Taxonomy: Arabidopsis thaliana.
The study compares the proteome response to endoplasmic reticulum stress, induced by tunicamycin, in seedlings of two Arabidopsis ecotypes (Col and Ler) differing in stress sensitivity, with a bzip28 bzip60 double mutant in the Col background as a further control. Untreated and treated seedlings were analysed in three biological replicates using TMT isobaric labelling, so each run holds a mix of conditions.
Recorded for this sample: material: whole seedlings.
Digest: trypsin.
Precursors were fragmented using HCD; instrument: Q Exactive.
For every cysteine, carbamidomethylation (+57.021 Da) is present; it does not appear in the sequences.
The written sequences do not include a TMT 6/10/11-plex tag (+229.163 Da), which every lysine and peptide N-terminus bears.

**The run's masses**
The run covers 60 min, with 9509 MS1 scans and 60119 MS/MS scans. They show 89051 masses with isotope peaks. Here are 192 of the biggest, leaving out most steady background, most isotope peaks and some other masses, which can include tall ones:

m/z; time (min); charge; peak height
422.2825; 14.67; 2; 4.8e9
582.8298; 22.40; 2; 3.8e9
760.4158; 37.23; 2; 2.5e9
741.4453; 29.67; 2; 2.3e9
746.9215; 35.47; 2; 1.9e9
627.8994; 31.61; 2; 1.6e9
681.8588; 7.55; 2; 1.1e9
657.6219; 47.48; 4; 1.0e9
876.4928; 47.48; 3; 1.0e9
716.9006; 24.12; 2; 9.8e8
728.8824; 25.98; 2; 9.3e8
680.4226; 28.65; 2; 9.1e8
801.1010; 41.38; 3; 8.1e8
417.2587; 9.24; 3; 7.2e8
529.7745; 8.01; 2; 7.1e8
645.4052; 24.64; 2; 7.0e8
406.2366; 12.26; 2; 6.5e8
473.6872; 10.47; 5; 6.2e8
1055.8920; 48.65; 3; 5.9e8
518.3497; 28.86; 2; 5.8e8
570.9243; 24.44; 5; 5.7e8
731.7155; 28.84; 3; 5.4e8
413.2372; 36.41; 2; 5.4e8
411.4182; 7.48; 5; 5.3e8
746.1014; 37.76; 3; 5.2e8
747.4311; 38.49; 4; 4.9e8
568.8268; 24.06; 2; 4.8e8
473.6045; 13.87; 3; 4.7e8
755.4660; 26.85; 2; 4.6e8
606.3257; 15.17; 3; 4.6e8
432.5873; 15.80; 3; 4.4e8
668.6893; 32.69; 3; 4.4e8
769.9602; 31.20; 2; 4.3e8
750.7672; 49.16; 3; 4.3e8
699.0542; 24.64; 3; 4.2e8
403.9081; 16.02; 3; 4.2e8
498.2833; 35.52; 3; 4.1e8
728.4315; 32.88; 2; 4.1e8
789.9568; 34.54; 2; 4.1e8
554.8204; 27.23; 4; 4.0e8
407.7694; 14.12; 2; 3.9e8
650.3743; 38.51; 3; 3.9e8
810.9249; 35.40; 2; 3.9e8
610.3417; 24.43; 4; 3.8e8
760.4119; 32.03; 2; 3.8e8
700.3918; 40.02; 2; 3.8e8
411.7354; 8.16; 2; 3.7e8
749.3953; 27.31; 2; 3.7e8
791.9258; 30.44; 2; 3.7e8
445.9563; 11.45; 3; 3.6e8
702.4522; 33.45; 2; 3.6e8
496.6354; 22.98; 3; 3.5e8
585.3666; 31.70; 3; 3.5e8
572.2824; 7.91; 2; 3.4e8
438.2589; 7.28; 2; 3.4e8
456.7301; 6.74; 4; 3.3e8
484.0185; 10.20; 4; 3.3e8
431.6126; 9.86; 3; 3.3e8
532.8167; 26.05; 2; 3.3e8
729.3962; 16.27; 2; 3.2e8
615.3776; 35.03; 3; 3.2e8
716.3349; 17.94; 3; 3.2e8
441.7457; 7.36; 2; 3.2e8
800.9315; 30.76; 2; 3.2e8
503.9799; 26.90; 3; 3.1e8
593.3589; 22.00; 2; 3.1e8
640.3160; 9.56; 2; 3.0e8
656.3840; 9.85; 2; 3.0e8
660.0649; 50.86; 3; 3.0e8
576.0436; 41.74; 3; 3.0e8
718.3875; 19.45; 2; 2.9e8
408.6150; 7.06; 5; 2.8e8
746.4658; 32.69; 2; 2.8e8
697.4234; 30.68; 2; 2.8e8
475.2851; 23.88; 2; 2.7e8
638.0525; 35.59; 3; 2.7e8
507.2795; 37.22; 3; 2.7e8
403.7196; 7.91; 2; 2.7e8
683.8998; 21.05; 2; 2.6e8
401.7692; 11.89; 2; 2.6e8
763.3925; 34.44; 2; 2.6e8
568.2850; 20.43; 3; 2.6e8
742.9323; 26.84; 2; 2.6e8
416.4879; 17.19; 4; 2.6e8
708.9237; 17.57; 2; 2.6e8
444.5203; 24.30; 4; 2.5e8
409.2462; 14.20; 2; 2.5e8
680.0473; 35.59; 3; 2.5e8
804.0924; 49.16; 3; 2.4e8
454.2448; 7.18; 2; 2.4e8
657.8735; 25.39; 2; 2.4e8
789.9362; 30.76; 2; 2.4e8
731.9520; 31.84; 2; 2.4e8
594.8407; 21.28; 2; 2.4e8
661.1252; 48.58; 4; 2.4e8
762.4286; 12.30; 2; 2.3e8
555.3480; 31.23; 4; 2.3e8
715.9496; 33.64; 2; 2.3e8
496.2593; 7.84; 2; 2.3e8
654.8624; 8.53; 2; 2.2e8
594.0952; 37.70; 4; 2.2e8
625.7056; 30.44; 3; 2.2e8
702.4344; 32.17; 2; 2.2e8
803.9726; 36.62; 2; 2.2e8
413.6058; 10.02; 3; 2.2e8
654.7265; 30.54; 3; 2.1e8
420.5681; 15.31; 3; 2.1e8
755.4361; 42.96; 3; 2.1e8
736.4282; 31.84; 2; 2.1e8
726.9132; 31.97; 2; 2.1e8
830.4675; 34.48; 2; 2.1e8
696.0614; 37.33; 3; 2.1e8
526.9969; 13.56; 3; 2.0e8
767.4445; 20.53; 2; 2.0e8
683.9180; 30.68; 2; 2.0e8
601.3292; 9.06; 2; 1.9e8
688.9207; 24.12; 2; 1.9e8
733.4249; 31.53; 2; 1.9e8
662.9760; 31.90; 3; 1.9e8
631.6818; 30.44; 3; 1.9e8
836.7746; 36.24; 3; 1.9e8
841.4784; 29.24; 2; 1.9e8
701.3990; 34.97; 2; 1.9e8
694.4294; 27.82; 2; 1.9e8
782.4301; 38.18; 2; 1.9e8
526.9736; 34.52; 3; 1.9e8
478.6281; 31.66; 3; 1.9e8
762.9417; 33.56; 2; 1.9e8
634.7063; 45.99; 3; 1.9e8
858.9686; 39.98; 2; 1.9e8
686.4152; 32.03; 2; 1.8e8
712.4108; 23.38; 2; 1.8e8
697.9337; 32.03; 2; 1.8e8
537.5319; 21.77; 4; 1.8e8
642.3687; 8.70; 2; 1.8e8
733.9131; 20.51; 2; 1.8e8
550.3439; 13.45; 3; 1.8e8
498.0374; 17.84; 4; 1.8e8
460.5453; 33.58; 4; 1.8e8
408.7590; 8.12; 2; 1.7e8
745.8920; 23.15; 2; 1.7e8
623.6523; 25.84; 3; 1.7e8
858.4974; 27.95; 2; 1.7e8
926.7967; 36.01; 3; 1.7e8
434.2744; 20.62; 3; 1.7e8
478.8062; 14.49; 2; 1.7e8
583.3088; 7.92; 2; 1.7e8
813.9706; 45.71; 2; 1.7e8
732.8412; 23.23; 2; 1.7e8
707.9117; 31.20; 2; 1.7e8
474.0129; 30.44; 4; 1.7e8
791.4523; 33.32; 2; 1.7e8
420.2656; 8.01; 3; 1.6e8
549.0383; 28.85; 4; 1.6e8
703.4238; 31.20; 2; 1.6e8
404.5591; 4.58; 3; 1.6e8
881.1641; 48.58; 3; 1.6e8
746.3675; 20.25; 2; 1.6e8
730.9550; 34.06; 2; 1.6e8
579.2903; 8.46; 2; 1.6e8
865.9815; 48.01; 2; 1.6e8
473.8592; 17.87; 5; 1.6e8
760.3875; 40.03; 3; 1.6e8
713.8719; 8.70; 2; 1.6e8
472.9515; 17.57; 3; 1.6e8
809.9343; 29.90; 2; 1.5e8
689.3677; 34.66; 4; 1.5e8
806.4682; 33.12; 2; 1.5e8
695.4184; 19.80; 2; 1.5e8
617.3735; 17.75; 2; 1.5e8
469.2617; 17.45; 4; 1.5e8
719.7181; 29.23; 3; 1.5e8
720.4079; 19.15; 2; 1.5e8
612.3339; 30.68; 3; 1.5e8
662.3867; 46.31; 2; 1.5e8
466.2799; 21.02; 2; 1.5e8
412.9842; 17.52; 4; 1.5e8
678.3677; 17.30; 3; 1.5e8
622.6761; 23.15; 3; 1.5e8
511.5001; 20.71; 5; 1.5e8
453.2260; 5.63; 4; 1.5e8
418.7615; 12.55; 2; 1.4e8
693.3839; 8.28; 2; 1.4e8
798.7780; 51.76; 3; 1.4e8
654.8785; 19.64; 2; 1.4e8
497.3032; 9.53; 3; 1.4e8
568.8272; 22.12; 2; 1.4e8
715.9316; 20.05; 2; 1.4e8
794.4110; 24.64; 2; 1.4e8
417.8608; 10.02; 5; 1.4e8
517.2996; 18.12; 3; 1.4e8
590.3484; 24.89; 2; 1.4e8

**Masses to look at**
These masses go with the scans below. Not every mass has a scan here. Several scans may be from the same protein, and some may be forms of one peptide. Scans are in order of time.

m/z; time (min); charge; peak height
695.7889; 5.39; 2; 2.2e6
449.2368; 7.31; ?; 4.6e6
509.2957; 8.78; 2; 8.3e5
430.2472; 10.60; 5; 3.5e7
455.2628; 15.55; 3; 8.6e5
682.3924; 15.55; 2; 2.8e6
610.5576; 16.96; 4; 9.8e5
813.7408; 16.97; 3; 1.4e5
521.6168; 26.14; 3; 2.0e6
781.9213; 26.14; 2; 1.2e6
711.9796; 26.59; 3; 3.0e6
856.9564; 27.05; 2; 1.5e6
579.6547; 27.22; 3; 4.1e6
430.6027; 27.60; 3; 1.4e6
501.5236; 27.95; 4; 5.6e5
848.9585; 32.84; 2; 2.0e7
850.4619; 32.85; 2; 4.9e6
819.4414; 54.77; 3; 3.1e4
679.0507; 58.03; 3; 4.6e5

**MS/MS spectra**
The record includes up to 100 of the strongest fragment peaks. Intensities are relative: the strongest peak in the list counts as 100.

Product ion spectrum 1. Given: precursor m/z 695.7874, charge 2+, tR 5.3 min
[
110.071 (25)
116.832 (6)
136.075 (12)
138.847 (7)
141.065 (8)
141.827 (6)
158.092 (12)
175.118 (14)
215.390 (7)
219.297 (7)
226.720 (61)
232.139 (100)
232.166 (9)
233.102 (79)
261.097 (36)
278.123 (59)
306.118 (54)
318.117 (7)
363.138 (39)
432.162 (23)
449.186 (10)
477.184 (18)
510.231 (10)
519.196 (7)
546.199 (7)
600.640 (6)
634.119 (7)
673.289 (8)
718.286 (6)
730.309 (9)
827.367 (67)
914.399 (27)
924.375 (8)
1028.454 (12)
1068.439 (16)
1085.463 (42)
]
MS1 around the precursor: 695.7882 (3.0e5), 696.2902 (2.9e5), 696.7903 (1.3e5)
Best candidate: no reliable match

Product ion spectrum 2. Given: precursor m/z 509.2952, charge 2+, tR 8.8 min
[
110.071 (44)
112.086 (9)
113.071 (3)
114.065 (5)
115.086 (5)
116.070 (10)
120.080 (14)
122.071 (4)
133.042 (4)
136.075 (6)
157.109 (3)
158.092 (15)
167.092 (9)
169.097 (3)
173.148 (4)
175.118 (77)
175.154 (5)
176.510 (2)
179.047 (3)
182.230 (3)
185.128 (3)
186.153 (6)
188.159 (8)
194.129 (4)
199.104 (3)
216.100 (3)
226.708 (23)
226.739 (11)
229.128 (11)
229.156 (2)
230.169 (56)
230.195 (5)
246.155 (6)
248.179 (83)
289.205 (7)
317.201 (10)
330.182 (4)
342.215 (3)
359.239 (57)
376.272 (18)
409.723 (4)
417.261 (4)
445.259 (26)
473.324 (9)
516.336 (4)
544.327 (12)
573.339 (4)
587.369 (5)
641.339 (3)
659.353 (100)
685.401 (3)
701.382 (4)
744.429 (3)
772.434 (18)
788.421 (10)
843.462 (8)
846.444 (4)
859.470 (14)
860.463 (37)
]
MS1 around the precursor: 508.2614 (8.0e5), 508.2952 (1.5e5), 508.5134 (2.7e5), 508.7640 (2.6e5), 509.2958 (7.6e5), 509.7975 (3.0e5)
Best candidate: SQVDLAR
Match confidence: 99%
Could also be: none found
From: BED-type domain-containing protein (AXX17_At3g15430, A0A178VM53)
Explained peaks: 112.086 (Imm-R-NH3), 157.109 (y1-H2O), 158.092 (y1-NH3), 175.118 (y1), 185.128 (LA internal), 229.128 (y2-NH3), 230.169 (whole tag), 246.155 (y2), 289.205 (a1), 317.201 (b1), 342.215 (y3-NH3), 359.239 (y3), 417.261 (a2), 445.259 (b2), 516.336 (a3), 544.327 (b3), 573.339 (y5), 641.339 (b4-H2O), 659.353 (b4), 772.434 (b5)

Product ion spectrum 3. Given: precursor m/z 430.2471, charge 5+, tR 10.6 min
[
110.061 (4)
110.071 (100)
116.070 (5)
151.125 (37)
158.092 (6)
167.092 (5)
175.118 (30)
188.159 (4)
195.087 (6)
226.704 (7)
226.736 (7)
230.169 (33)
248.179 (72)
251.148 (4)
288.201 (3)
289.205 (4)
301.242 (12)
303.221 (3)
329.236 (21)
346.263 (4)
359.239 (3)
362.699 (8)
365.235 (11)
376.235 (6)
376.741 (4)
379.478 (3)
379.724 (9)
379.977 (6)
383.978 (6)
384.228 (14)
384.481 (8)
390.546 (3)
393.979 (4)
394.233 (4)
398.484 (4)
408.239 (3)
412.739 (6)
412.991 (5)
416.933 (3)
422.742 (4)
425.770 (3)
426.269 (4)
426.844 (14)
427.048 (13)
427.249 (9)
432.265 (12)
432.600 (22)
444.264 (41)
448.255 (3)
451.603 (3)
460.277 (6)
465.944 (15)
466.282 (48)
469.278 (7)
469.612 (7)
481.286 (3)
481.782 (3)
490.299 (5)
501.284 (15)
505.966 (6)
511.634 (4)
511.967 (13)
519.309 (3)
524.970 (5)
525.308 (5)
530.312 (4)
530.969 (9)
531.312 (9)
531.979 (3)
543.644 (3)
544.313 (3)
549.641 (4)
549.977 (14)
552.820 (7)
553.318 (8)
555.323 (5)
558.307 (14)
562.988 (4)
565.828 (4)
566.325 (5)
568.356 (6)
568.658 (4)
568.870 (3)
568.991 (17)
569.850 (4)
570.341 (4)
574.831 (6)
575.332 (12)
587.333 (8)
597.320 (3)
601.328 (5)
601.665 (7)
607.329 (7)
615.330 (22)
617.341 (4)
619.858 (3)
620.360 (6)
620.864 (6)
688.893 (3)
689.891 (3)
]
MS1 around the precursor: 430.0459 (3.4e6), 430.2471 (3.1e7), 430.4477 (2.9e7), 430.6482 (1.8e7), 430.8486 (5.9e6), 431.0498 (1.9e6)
Best candidate: no reliable match

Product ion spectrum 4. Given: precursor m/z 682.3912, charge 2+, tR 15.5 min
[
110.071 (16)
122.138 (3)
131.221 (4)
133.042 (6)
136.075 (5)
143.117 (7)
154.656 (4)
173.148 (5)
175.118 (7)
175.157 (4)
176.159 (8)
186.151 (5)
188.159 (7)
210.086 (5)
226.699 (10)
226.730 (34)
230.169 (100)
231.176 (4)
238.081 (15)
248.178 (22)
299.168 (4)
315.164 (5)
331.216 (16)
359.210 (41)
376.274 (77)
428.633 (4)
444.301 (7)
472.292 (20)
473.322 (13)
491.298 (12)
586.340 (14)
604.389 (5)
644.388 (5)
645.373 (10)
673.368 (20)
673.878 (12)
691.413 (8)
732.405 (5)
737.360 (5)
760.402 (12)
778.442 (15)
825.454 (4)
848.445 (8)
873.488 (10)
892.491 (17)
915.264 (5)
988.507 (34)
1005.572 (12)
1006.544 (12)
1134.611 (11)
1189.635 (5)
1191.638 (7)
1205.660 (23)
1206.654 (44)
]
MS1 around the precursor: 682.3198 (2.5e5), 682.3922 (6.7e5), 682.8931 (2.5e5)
Best candidate: ELNSSLDK
Match confidence: 99%
Could also be: none found
From: hypothetical protein (AT9943_LOCUS17204, A0A7G2F590)
Explained peaks: 230.169 (whole tag), 231.176 (whole tag M+1), 315.164 (LNS internal), 331.216 (a1), 359.210 (b1), 376.274 (y1), 444.301 (a2), 472.292 (b2), 491.298 (y2), 586.340 (b3), 604.389 (y3), 645.373 (a4), 673.368 (b4), 673.878 (parent-NH3++), 691.413 (y4), 732.405 (a5), 760.402 (b5), 778.442 (y5), 873.488 (b6), 892.491 (y6), 988.507 (b7), 1005.572 (y7)

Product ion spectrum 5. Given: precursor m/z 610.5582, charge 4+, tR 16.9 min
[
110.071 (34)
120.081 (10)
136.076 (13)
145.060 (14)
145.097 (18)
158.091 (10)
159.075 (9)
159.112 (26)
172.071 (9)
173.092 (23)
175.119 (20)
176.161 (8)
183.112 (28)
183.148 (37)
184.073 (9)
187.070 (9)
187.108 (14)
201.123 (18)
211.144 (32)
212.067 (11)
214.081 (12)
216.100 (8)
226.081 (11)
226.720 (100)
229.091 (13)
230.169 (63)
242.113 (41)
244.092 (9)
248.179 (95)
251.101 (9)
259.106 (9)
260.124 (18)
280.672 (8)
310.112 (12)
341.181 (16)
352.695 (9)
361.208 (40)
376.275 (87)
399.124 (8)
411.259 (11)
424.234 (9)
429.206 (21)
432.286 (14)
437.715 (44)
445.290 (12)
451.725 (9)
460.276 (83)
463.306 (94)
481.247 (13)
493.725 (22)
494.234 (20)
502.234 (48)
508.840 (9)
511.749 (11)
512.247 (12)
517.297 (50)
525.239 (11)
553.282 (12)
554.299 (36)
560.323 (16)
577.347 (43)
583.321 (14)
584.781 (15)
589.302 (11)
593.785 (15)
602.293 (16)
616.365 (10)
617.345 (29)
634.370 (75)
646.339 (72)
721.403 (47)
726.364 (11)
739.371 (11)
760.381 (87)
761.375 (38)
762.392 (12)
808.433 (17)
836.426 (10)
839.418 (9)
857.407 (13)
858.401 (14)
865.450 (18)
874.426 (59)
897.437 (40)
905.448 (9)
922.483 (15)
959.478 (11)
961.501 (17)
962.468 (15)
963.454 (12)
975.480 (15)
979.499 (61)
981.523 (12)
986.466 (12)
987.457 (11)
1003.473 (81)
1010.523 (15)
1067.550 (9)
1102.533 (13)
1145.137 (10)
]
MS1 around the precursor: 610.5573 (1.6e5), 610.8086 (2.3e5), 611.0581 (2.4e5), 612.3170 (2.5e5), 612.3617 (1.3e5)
Best candidate: MVGENNEVTASVGGGSSGNSK
Match confidence: 99%
Could also be: none found
From: Chaperone protein ClpC2, chloroplastic (CLPC2, Q9SXJ7)
Explained peaks: 145.060 (GS internal), 145.097 (TA-CO internal), 159.075 (AS internal), 159.112 (SV-CO internal), 172.071 (GN internal), 173.092 (TA internal), 183.112 (VT-H2O internal), 187.070 (GE internal), 187.108 (SV internal), 201.123 (VT internal), 216.100 (EN-CO internal), 226.081 (EN-H2O internal), 229.091 (NN internal), 230.169 (whole tag), 242.113 (TAS-H2O internal), 244.092 (EN internal), 259.106 (SGN internal), 260.124 (TAS internal), 352.695 (y5-NH3++), 361.208 (b1), 376.275 (y1), 432.286 (a2), 445.290 (y2-H2O), 460.276 (b2), 463.306 (y2), 481.247 (y9-H2O++), 517.297 (b3), 560.323 (y3-NH3), 577.347 (y3), 616.365 (y4-H2O), 617.345 (y4-NH3), 634.370 (y4), 646.339 (b4), 721.403 (y5), 760.381 (b5), 761.375 (b5 M+1), 808.433 (y6), 857.407 (b6-NH3), 865.450 (y7), 874.426 (b6), 897.437 (y17++), 905.448 (y8-NH3), 922.483 (y8), 961.501 (y9-H2O), 962.468 (y9-NH3), 975.480 (a7), 979.499 (y9), 1003.473 (b7), 1102.533 (b8)

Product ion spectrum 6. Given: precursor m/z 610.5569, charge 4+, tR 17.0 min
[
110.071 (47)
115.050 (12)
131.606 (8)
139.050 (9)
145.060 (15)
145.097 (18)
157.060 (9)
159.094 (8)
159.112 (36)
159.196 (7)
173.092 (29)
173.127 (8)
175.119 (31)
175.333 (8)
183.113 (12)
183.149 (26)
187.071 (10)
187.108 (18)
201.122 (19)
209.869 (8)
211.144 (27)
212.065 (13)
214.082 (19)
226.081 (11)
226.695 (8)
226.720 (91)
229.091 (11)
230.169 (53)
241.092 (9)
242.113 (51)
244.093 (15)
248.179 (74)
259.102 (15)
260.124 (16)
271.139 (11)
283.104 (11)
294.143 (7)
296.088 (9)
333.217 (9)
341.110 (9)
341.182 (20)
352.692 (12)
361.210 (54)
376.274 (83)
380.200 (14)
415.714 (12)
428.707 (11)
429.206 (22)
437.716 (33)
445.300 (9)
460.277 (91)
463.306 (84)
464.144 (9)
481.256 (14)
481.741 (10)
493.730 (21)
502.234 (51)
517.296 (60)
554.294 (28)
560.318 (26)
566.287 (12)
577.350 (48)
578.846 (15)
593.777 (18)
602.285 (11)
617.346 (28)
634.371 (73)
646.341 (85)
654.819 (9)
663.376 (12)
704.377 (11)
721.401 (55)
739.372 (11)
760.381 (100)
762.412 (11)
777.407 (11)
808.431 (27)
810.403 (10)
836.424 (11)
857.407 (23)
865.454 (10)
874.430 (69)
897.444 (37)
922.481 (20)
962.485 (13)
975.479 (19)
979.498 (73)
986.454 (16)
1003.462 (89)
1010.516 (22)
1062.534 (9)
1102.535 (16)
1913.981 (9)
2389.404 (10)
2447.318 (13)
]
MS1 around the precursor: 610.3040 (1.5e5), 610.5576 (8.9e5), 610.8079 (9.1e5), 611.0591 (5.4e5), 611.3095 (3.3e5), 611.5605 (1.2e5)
Same precursor as scan 5 and at about the same time. Recurring here: scan 5's y3, y4, y5, y6, y7, y8, y9 and y17++.
Best candidate: MVGENNEVTASVGGGSSGNSK
Match confidence: 99%
Could also be: none found
From: Chaperone protein ClpC2, chloroplastic (CLPC2, Q9SXJ7)
Explained peaks: 115.050 (GG internal), 145.060 (GS internal), 145.097 (TA-CO internal), 159.112 (SV-CO internal), 173.092 (TA internal), 173.127 (VT-CO internal), 183.113 (VT-H2O internal), 187.071 (GE internal), 187.108 (SV internal), 201.122 (VT internal), 226.081 (EN-H2O internal), 229.091 (NN internal), 230.169 (whole tag), 241.092 (SGN-H2O internal), 242.113 (TAS-H2O internal), 244.093 (EN internal), 259.102 (SGN internal), 260.124 (TAS internal), 271.139 (VGGG internal), 333.217 (a1), 352.692 (y5-NH3++), 361.210 (b1), 376.274 (y1), 445.300 (y2-H2O), 460.277 (b2), 463.306 (y2), 481.741 (y9-NH3++), 517.296 (b3), 560.318 (y3-NH3), 577.350 (y3), 617.346 (y4-NH3), 634.371 (y4), 646.341 (b4), 704.377 (y5-NH3), 721.401 (y5), 760.381 (b5), 808.431 (y6), 857.407 (b6-NH3), 865.454 (y7), 874.430 (b6), 897.444 (y17++), 922.481 (y8), 975.479 (a7), 979.498 (y9), 1003.462 (b7), 1102.535 (b8)

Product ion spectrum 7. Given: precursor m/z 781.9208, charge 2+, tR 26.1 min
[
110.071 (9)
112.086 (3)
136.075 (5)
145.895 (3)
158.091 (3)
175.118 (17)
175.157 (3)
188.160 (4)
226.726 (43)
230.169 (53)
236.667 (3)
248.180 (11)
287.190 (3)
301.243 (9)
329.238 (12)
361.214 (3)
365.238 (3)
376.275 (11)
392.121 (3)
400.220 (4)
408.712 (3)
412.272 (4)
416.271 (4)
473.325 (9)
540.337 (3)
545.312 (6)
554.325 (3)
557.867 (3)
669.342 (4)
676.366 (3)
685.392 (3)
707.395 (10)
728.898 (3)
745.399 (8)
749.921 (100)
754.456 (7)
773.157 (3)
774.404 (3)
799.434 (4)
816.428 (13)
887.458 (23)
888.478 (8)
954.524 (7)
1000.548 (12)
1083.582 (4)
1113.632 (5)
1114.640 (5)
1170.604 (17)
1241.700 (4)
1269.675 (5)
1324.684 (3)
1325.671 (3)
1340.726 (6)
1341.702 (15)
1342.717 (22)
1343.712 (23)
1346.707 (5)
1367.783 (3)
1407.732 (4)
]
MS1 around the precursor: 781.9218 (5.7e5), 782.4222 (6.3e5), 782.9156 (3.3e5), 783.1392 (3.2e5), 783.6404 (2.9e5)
Best candidate: VSEAEAALLQM(ox)R
Match confidence: 99%
Could also be: none found
From: Pentatricopeptide repeat-containing protein At4g16390, chloroplastic (P67, Q8GWE0)
Explained peaks: 112.086 (Imm-R-NH3), 158.091 (y1-NH3), 175.118 (y1), 230.169 (whole tag), 301.243 (a1), 329.238 (b1), 416.271 (b2), 545.312 (b3), 676.366 (y5), 745.399 (b5), 749.921 (parent-CH4SO++), 754.456 (y7-CH4SO), 816.428 (b6), 887.458 (b7), 954.524 (y9-CH4SO), 1000.548 (b8), 1083.582 (y10-CH4SO), 1113.632 (b9), 1114.640 (b9 M+1), 1170.604 (y11-CH4SO), 1241.700 (b10)

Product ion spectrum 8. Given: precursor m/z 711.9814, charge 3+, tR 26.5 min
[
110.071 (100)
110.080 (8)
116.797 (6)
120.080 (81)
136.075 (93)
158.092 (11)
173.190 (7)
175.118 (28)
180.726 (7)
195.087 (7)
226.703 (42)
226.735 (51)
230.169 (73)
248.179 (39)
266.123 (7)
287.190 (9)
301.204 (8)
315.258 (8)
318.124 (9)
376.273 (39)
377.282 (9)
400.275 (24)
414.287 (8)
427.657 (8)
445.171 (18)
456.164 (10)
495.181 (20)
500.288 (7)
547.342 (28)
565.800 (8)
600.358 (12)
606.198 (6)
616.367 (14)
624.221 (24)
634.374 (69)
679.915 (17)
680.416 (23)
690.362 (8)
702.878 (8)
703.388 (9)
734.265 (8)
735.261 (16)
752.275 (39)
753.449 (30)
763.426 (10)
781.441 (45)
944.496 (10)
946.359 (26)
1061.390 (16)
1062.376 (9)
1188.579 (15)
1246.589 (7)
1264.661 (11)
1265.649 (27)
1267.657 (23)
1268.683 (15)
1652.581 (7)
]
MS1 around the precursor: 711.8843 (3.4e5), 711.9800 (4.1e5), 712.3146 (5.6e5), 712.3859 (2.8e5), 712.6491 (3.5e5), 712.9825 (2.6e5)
Best candidate: GLFSFYEDGHQECCR
Match confidence: 99%
Could also be: none found
From: 5'-adenylylsulfate reductase 3, chloroplastic (APR3, P92980) (or a close relative)
Explained peaks: 110.071 (Imm-H), 120.080 (Imm-F), 136.075 (Imm-Y), 158.092 (y1-NH3), 175.118 (y1), 195.087 (GH internal), 230.169 (whole tag), 266.123 (HQ internal), 287.190 (b1), 318.124 (y2-NH3), 400.275 (b2), 445.171 (y6++), 495.181 (y3), 547.342 (b3), 616.367 (b4-H2O), 624.221 (y4), 634.374 (b4), 734.265 (y5-H2O), 752.275 (y5), 753.449 (a5), 763.426 (b5-H2O), 781.441 (b5), 944.496 (b6), 946.359 (y7), 1061.390 (y8), 1062.376 (y8 M+1), 1188.579 (b8)

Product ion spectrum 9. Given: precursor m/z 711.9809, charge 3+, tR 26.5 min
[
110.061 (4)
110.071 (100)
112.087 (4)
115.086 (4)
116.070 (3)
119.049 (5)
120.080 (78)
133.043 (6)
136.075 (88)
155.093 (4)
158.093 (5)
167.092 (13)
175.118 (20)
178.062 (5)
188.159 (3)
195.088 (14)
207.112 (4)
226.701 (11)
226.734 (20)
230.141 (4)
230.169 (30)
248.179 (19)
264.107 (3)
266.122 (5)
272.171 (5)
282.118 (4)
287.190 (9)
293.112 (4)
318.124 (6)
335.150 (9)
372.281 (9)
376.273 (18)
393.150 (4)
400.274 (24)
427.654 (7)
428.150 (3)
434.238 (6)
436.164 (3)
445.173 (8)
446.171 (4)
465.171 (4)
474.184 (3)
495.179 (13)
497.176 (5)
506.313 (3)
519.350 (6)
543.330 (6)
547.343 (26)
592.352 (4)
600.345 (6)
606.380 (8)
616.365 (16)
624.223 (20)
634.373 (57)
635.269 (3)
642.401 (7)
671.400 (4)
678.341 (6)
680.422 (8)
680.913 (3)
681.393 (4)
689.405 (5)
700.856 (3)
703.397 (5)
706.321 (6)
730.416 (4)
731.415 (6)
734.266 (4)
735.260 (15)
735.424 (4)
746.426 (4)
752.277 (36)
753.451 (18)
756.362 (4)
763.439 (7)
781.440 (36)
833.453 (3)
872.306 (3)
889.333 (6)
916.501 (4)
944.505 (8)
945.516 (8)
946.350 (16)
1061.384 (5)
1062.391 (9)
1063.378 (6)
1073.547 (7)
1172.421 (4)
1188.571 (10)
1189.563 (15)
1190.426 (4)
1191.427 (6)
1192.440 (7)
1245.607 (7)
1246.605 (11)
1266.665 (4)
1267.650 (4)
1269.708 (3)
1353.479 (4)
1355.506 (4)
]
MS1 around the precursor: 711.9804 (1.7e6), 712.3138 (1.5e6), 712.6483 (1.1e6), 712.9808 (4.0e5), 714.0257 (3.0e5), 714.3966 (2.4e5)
The same precursor as scan 8 and at about the same time. Recurring here: that scan's b8, y1, y3, y4, y5, y6++, y7 and y8.
Best candidate: GLFSFYEDGHQECCR
Match confidence: 99%
Could also be: none found
From: 5'-adenylylsulfate reductase 3, chloroplastic (APR3, P92980) (or a close relative)
Explained peaks: 110.071 (Imm-H), 112.087 (Imm-R-NH3), 120.080 (Imm-F), 133.043 (Imm-C(cam)), 136.075 (Imm-Y), 158.093 (y1-NH3), 167.092 (GH-CO internal), 175.118 (y1), 195.088 (GH internal), 230.169 (whole tag), 266.122 (HQ internal), 287.190 (b1), 293.112 (YE internal), 318.124 (y2-NH3), 335.150 (y2), 372.281 (a2), 400.274 (b2), 436.164 (y6-H2O++), 445.173 (y6++), 465.171 (y7-NH3++), 495.179 (y3), 519.350 (a3), 547.343 (b3), 606.380 (a4), 616.365 (b4-H2O), 624.223 (y4), 634.373 (b4), 734.266 (y5-H2O), 752.277 (y5), 753.451 (a5), 781.440 (b5), 872.306 (y6-NH3), 889.333 (y6), 916.501 (a6), 944.505 (b6), 945.516 (b6 M+1), 946.350 (y7), 1061.384 (y8), 1073.547 (b7), 1172.421 (y9-H2O), 1188.571 (b8), 1190.426 (y9), 1191.427 (y9 M+1), 1192.440 (y9 M+2), 1353.479 (y10)

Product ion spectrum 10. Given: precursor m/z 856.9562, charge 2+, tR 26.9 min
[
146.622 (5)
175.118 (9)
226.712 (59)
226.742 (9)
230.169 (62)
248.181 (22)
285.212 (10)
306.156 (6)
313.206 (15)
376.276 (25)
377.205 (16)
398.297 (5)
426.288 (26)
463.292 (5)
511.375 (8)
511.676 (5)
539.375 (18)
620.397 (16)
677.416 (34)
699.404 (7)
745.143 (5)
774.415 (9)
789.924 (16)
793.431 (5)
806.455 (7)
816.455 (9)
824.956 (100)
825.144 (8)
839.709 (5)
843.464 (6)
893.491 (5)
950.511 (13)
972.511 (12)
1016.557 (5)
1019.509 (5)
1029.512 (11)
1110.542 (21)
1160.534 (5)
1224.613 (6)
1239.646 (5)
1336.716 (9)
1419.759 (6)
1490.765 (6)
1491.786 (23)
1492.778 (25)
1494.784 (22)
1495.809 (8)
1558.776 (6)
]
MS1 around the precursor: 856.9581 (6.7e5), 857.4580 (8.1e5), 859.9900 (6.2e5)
Best candidate: M(ox)LICGSEGPFK
Match confidence: 99%
Could also be: none found
From: Probable elongation factor 1-gamma 2 (At1g57720, Q9FVT2) (or a close relative)
Explained peaks: 230.169 (whole tag), 376.276 (y1), 377.205 (b1), 426.288 (b2-CH4SO), 539.375 (b3-CH4SO), 620.397 (y3), 677.416 (y4), 699.404 (b4-CH4SO), 806.455 (y5), 824.956 (parent-CH4SO++), 843.464 (b6-CH4SO), 893.491 (y6), 950.511 (y7), 972.511 (b7-CH4SO), 1029.512 (b8-CH4SO), 1110.542 (y8), 1336.716 (y10)

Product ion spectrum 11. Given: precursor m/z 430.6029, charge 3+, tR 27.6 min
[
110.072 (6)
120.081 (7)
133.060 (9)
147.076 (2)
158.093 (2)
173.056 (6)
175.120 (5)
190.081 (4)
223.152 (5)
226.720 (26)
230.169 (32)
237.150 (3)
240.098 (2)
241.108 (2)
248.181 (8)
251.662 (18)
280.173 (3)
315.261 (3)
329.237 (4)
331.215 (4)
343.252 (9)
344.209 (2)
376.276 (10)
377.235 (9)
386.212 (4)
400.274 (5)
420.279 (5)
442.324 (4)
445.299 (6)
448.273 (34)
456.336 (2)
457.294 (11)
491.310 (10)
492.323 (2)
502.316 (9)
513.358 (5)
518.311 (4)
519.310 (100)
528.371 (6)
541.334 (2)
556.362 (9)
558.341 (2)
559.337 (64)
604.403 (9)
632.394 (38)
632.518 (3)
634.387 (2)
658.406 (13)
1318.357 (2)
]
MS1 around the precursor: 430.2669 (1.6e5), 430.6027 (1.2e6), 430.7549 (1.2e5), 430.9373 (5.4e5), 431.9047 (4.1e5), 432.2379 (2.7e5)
Best candidate: none found

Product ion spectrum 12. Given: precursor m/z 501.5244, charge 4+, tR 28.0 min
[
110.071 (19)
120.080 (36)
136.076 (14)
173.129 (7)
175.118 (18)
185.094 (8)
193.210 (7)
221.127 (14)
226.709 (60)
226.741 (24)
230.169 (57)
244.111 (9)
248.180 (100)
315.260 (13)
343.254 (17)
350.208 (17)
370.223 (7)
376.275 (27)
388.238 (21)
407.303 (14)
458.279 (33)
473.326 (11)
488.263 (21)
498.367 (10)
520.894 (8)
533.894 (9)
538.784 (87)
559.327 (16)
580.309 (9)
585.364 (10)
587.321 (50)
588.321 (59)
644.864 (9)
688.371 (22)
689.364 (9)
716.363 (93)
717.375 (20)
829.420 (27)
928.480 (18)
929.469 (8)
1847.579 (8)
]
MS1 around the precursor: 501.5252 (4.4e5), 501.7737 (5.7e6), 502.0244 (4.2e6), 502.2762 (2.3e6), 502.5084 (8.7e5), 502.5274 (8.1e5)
Best candidate: unassigned

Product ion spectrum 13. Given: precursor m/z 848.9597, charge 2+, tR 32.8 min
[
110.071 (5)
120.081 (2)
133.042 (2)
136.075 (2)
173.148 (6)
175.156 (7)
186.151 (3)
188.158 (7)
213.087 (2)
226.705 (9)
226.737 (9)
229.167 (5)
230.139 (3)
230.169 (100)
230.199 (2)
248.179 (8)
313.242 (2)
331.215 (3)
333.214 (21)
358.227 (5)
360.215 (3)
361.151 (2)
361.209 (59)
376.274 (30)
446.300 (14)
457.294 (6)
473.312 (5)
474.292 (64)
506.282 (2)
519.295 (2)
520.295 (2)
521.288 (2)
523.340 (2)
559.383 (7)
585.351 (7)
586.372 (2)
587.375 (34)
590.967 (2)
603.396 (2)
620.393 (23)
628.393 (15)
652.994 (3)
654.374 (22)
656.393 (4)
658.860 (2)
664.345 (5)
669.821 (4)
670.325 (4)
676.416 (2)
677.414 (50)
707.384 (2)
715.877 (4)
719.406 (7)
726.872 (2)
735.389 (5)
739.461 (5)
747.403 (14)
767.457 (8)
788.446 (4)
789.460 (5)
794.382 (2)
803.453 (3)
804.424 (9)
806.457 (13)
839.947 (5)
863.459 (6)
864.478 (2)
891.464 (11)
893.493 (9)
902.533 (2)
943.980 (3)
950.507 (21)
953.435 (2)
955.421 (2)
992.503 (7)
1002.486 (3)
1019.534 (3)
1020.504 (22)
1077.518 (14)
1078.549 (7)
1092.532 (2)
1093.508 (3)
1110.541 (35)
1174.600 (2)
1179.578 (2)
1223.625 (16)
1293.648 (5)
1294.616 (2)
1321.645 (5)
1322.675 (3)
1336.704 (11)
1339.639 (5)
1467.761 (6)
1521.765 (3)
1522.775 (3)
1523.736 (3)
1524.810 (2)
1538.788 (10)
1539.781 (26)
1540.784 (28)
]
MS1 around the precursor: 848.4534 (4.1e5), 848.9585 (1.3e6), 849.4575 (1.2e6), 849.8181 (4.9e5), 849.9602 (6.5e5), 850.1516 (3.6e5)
Compared with scan 10, this peptide measures about 15.99 Da lighter. The peaks in common include scan 10's y1, y3, y4, y5, y6, y7, y8 and y10. Moved by the same mass: that scan's b1 to 361.209.
Best candidate: MLICGSEGPFK
Match confidence: 99%
Could also be: none found
From: Probable elongation factor 1-gamma 2 (At1g57720, Q9FVT2) (or a close relative)
Explained peaks: 120.081 (Imm-F), 133.042 (Imm-C(cam)), 230.169 (whole tag), 333.214 (a1), 361.209 (b1), 376.274 (y1), 446.300 (a2), 474.292 (b2), 523.340 (y2), 559.383 (a3), 587.375 (b3), 620.393 (y3), 677.414 (y4), 719.406 (a4), 747.403 (b4), 788.446 (y5-H2O), 804.424 (b5), 806.457 (y5), 839.947 (parent-H2O++), 863.459 (a6), 891.464 (b6), 893.493 (y6), 950.507 (y7), 992.503 (a7), 1002.486 (b7-H2O), 1020.504 (b7), 1077.518 (b8), 1092.532 (y8-H2O), 1093.508 (y8-NH3), 1110.541 (y8), 1223.625 (y9), 1293.648 (a10), 1321.645 (b10), 1336.704 (y10)

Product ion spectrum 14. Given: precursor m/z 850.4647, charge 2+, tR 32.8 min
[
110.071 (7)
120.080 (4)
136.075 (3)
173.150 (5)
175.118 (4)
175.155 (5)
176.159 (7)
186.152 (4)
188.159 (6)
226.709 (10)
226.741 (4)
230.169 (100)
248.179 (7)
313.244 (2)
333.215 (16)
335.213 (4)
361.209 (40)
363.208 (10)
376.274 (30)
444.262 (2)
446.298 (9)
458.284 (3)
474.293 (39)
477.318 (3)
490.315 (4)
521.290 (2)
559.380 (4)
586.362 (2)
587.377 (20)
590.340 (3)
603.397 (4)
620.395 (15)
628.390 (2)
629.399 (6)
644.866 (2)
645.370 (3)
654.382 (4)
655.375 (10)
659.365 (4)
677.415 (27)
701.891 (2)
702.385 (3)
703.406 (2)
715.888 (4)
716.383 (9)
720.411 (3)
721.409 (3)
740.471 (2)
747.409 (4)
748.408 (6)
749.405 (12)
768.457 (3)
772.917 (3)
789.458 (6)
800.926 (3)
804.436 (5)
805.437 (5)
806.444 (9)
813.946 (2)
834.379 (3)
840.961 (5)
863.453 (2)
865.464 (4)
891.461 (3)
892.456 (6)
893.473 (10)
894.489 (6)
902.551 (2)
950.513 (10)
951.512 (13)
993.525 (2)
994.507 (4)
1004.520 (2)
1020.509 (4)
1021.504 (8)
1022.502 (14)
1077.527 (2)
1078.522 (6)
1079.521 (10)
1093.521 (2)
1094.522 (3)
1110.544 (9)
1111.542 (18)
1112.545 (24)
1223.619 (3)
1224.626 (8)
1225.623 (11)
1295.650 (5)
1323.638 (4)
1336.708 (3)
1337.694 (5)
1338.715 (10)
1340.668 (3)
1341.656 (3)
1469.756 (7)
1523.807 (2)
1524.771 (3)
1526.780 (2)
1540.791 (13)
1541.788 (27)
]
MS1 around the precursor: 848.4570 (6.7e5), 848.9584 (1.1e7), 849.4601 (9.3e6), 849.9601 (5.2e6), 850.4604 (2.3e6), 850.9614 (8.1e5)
Best candidate: MLICGSEGPFK picked at isotope +3
Match confidence: 99%
Could also be: none found
From: Probable elongation factor 1-gamma 2 (At1g57720, Q9FVT2) (or a close relative)
Explained peaks: 120.080 (Imm-F), 230.169 (whole tag), 333.215 (a1), 361.209 (b1), 376.274 (y1), 446.298 (a2), 474.293 (b2), 559.380 (a3), 587.377 (b3), 620.395 (y3), 677.415 (y4), 747.409 (b4), 748.408 (b4 M+1), 749.405 (b4 M+2), 804.436 (b5), 805.437 (b5 M+1), 806.444 (b5 M+2), 863.453 (a6), 891.461 (b6), 892.456 (b6 M+1), 893.473 (b6 M+2), 894.489 (b6 M+3), 950.513 (y7), 951.512 (y7 M+1), 1020.509 (b7), 1021.504 (b7 M+1), 1022.502 (b7 M+2), 1077.527 (b8), 1078.522 (b8 M+1), 1079.521 (b8 M+2), 1093.521 (y8-NH3), 1094.522 (y8-NH3 M+1), 1110.544 (y8), 1111.542 (y8 M+1), 1112.545 (y8 M+2), 1223.619 (y9), 1224.626 (y9 M+1), 1225.623 (y9 M+2), 1336.708 (y10), 1337.694 (y10 M+1), 1338.715 (y10 M+2)

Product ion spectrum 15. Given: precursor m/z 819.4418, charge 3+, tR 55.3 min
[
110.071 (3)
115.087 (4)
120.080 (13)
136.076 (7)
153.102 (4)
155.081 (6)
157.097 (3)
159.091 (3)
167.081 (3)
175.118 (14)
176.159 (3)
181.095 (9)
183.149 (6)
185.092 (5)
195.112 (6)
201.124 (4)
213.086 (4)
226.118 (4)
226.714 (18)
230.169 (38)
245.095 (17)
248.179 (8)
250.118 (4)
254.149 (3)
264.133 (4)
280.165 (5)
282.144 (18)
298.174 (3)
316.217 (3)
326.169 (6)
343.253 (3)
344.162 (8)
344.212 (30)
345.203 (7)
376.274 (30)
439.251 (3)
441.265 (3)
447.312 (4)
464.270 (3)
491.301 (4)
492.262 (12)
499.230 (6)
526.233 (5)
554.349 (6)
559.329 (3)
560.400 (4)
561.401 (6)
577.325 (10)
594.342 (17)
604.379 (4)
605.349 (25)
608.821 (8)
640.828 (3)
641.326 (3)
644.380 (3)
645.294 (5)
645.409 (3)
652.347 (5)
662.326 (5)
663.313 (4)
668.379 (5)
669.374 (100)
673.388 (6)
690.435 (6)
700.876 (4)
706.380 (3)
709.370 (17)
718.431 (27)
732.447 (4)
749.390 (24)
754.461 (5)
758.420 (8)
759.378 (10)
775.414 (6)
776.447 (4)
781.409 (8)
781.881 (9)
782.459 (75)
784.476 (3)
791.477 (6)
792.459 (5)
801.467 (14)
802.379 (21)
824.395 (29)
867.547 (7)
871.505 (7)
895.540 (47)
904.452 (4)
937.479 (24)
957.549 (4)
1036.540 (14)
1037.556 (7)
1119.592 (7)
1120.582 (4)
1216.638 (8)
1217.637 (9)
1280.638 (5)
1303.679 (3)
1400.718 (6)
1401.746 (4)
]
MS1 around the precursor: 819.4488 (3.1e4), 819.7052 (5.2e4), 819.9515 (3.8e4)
Best candidate: NPLDLLPPSPM(ox)VLDDW(diox)K
Match confidence: 90%
Could also be: none found
From: Probable elongation factor 1-gamma 2 (At1g57720, Q9FVT2) (or a close relative)
Explained peaks: 157.097 (PS-CO internal), 159.091 (Imm-W), 167.081 (PS-H2O internal), 185.092 (PS internal), 195.112 (PP internal), 230.169 (whole tag), 245.095 (PM(ox) internal), 264.133 (PPS-H2O internal), 282.144 (PPS internal), 316.217 (a1), 326.169 (PLD internal), 344.162 (PM(ox)V internal), 344.212 (b1), 376.274 (y1), 439.251 (PLDL internal), 441.265 (b2), 526.233 (PPSPM(ox) internal), 554.349 (b3), 594.342 (y2), 608.821 (y8-CH4SO++), 640.828 (y8++), 641.326 (PSPM(ox)VL internal), 652.347 (b4-NH3), 669.374 (b4), 709.370 (y3), 754.461 (a5), 782.459 (b5), 824.395 (y4), 867.547 (a6), 895.540 (b6), 937.479 (y5), 1036.540 (y6), 1037.556 (y6 M+1), 1119.592 (y7-CH4SO), 1120.582 (y7-CH4SO M+1), 1216.638 (y8-CH4SO), 1217.637 (y8-CH4SO M+1), 1280.638 (y8), 1303.679 (y9-CH4SO), 1400.718 (y10-CH4SO)

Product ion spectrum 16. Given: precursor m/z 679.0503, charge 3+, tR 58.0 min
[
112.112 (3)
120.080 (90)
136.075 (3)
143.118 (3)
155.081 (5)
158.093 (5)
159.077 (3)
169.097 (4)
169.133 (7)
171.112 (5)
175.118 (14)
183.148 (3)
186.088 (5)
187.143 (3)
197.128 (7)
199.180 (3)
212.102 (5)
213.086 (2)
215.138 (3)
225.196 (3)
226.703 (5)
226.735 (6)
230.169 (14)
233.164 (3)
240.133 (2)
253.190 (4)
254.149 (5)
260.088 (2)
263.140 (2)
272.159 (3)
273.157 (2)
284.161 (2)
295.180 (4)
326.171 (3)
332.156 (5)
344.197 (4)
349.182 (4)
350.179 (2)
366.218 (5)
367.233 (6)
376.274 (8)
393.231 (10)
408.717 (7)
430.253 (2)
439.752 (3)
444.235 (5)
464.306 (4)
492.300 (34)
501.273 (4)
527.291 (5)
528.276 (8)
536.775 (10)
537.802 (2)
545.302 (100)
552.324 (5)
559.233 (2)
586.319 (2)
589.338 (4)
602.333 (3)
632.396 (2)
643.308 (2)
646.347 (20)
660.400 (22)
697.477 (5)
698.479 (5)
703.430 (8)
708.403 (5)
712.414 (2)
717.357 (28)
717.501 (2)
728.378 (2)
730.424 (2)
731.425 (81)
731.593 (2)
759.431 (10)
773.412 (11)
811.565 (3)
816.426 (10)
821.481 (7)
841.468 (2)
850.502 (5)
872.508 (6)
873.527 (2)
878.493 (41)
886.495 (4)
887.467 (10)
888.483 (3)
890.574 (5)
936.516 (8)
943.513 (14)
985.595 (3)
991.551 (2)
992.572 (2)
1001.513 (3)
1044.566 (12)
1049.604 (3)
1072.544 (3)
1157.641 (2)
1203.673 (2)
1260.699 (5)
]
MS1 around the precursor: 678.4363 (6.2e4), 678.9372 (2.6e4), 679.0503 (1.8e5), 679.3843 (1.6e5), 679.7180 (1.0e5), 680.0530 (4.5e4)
Best candidate: YVPAAFLTGLLDPVSSR
Match confidence: 99%
Could also be: none found
From: hypothetical protein (AT9943_LOCUS5496, A0A7G2E7B3)
Explained peaks: 120.080 (Imm-F), 136.075 (Imm-Y), 143.118 (GL-CO internal), 158.093 (y1-NH3), 159.077 (TG internal), 169.097 (PA internal), 169.133 (VP-CO internal), 171.112 (GL internal), 175.118 (y1), 187.143 (LT-CO internal), 197.128 (VP internal), 213.086 (DP internal), 215.138 (LT internal), 230.169 (whole tag), 240.133 (PAA internal), 254.149 (LTG-H2O internal), 272.159 (LTG internal), 273.157 (y5++), 284.161 (PVS internal), 326.171 (LDP internal), 332.156 (y3-NH3), 349.182 (y3), 393.231 (b1), 464.306 (a2), 492.300 (b2), 527.291 (y5-H2O), 528.276 (y5-NH3), 545.302 (y5), 643.308 (y6-NH3), 703.430 (a5), 731.425 (b5), 773.412 (y7), 850.502 (a6), 878.493 (b6), 886.495 (y8), 943.513 (y9), 1044.566 (y10), 1157.641 (y11)

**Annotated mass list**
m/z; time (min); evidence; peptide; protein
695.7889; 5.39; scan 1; no label; -
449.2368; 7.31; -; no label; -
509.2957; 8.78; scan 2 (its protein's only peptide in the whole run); SQVDLAR; BED-type domain-containing protein (A0A178VM53) (rests on one peptide)
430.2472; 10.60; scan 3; no label; -
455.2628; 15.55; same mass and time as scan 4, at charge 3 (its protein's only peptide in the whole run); ELNSSLDK; hypothetical protein (A0A7G2F590) (rests on one peptide)
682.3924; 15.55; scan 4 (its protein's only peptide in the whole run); ELNSSLDK; hypothetical protein (A0A7G2F590) (rests on one peptide)
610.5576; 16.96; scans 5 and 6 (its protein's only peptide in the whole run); MVGENNEVTASVGGGSSGNSK; CLPC2 (rests on one peptide)
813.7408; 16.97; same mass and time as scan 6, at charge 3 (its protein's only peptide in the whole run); MVGENNEVTASVGGGSSGNSK; CLPC2 (rests on one peptide)
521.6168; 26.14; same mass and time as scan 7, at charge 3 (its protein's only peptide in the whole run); VSEAEAALLQM(ox)R; P67 (rests on one peptide)
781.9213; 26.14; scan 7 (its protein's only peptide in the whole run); VSEAEAALLQM(ox)R; P67 (rests on one peptide)
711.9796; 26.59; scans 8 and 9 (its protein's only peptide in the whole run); GLFSFYEDGHQECCR; APR3 (or a close relative) (rests on one peptide)
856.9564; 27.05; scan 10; M(ox)LICGSEGPFK; At1g57720 (or a close relative)
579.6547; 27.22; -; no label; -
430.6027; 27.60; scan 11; no label; -
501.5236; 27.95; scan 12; no label; -
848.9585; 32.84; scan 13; MLICGSEGPFK; At1g57720 (or a close relative)
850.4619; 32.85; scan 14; MLICGSEGPFK picked at isotope +3; At1g57720 (or a close relative)
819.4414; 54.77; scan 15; NPLDLLPPSPM(ox)VLDDW(diox)K; At1g57720 (or a close relative)
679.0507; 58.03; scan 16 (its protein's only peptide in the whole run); YVPAAFLTGLLDPVSSR; hypothetical protein (A0A7G2E7B3) (rests on one peptide)

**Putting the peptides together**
- Scans 10, 13, 14 and 15: 2 peptides of Probable elongation factor 1-gamma 2 (At1g57720, Q9FVT2). These scans cover residues 255-271 and 339-349 of its 413 residues. Each could also come from a close relative.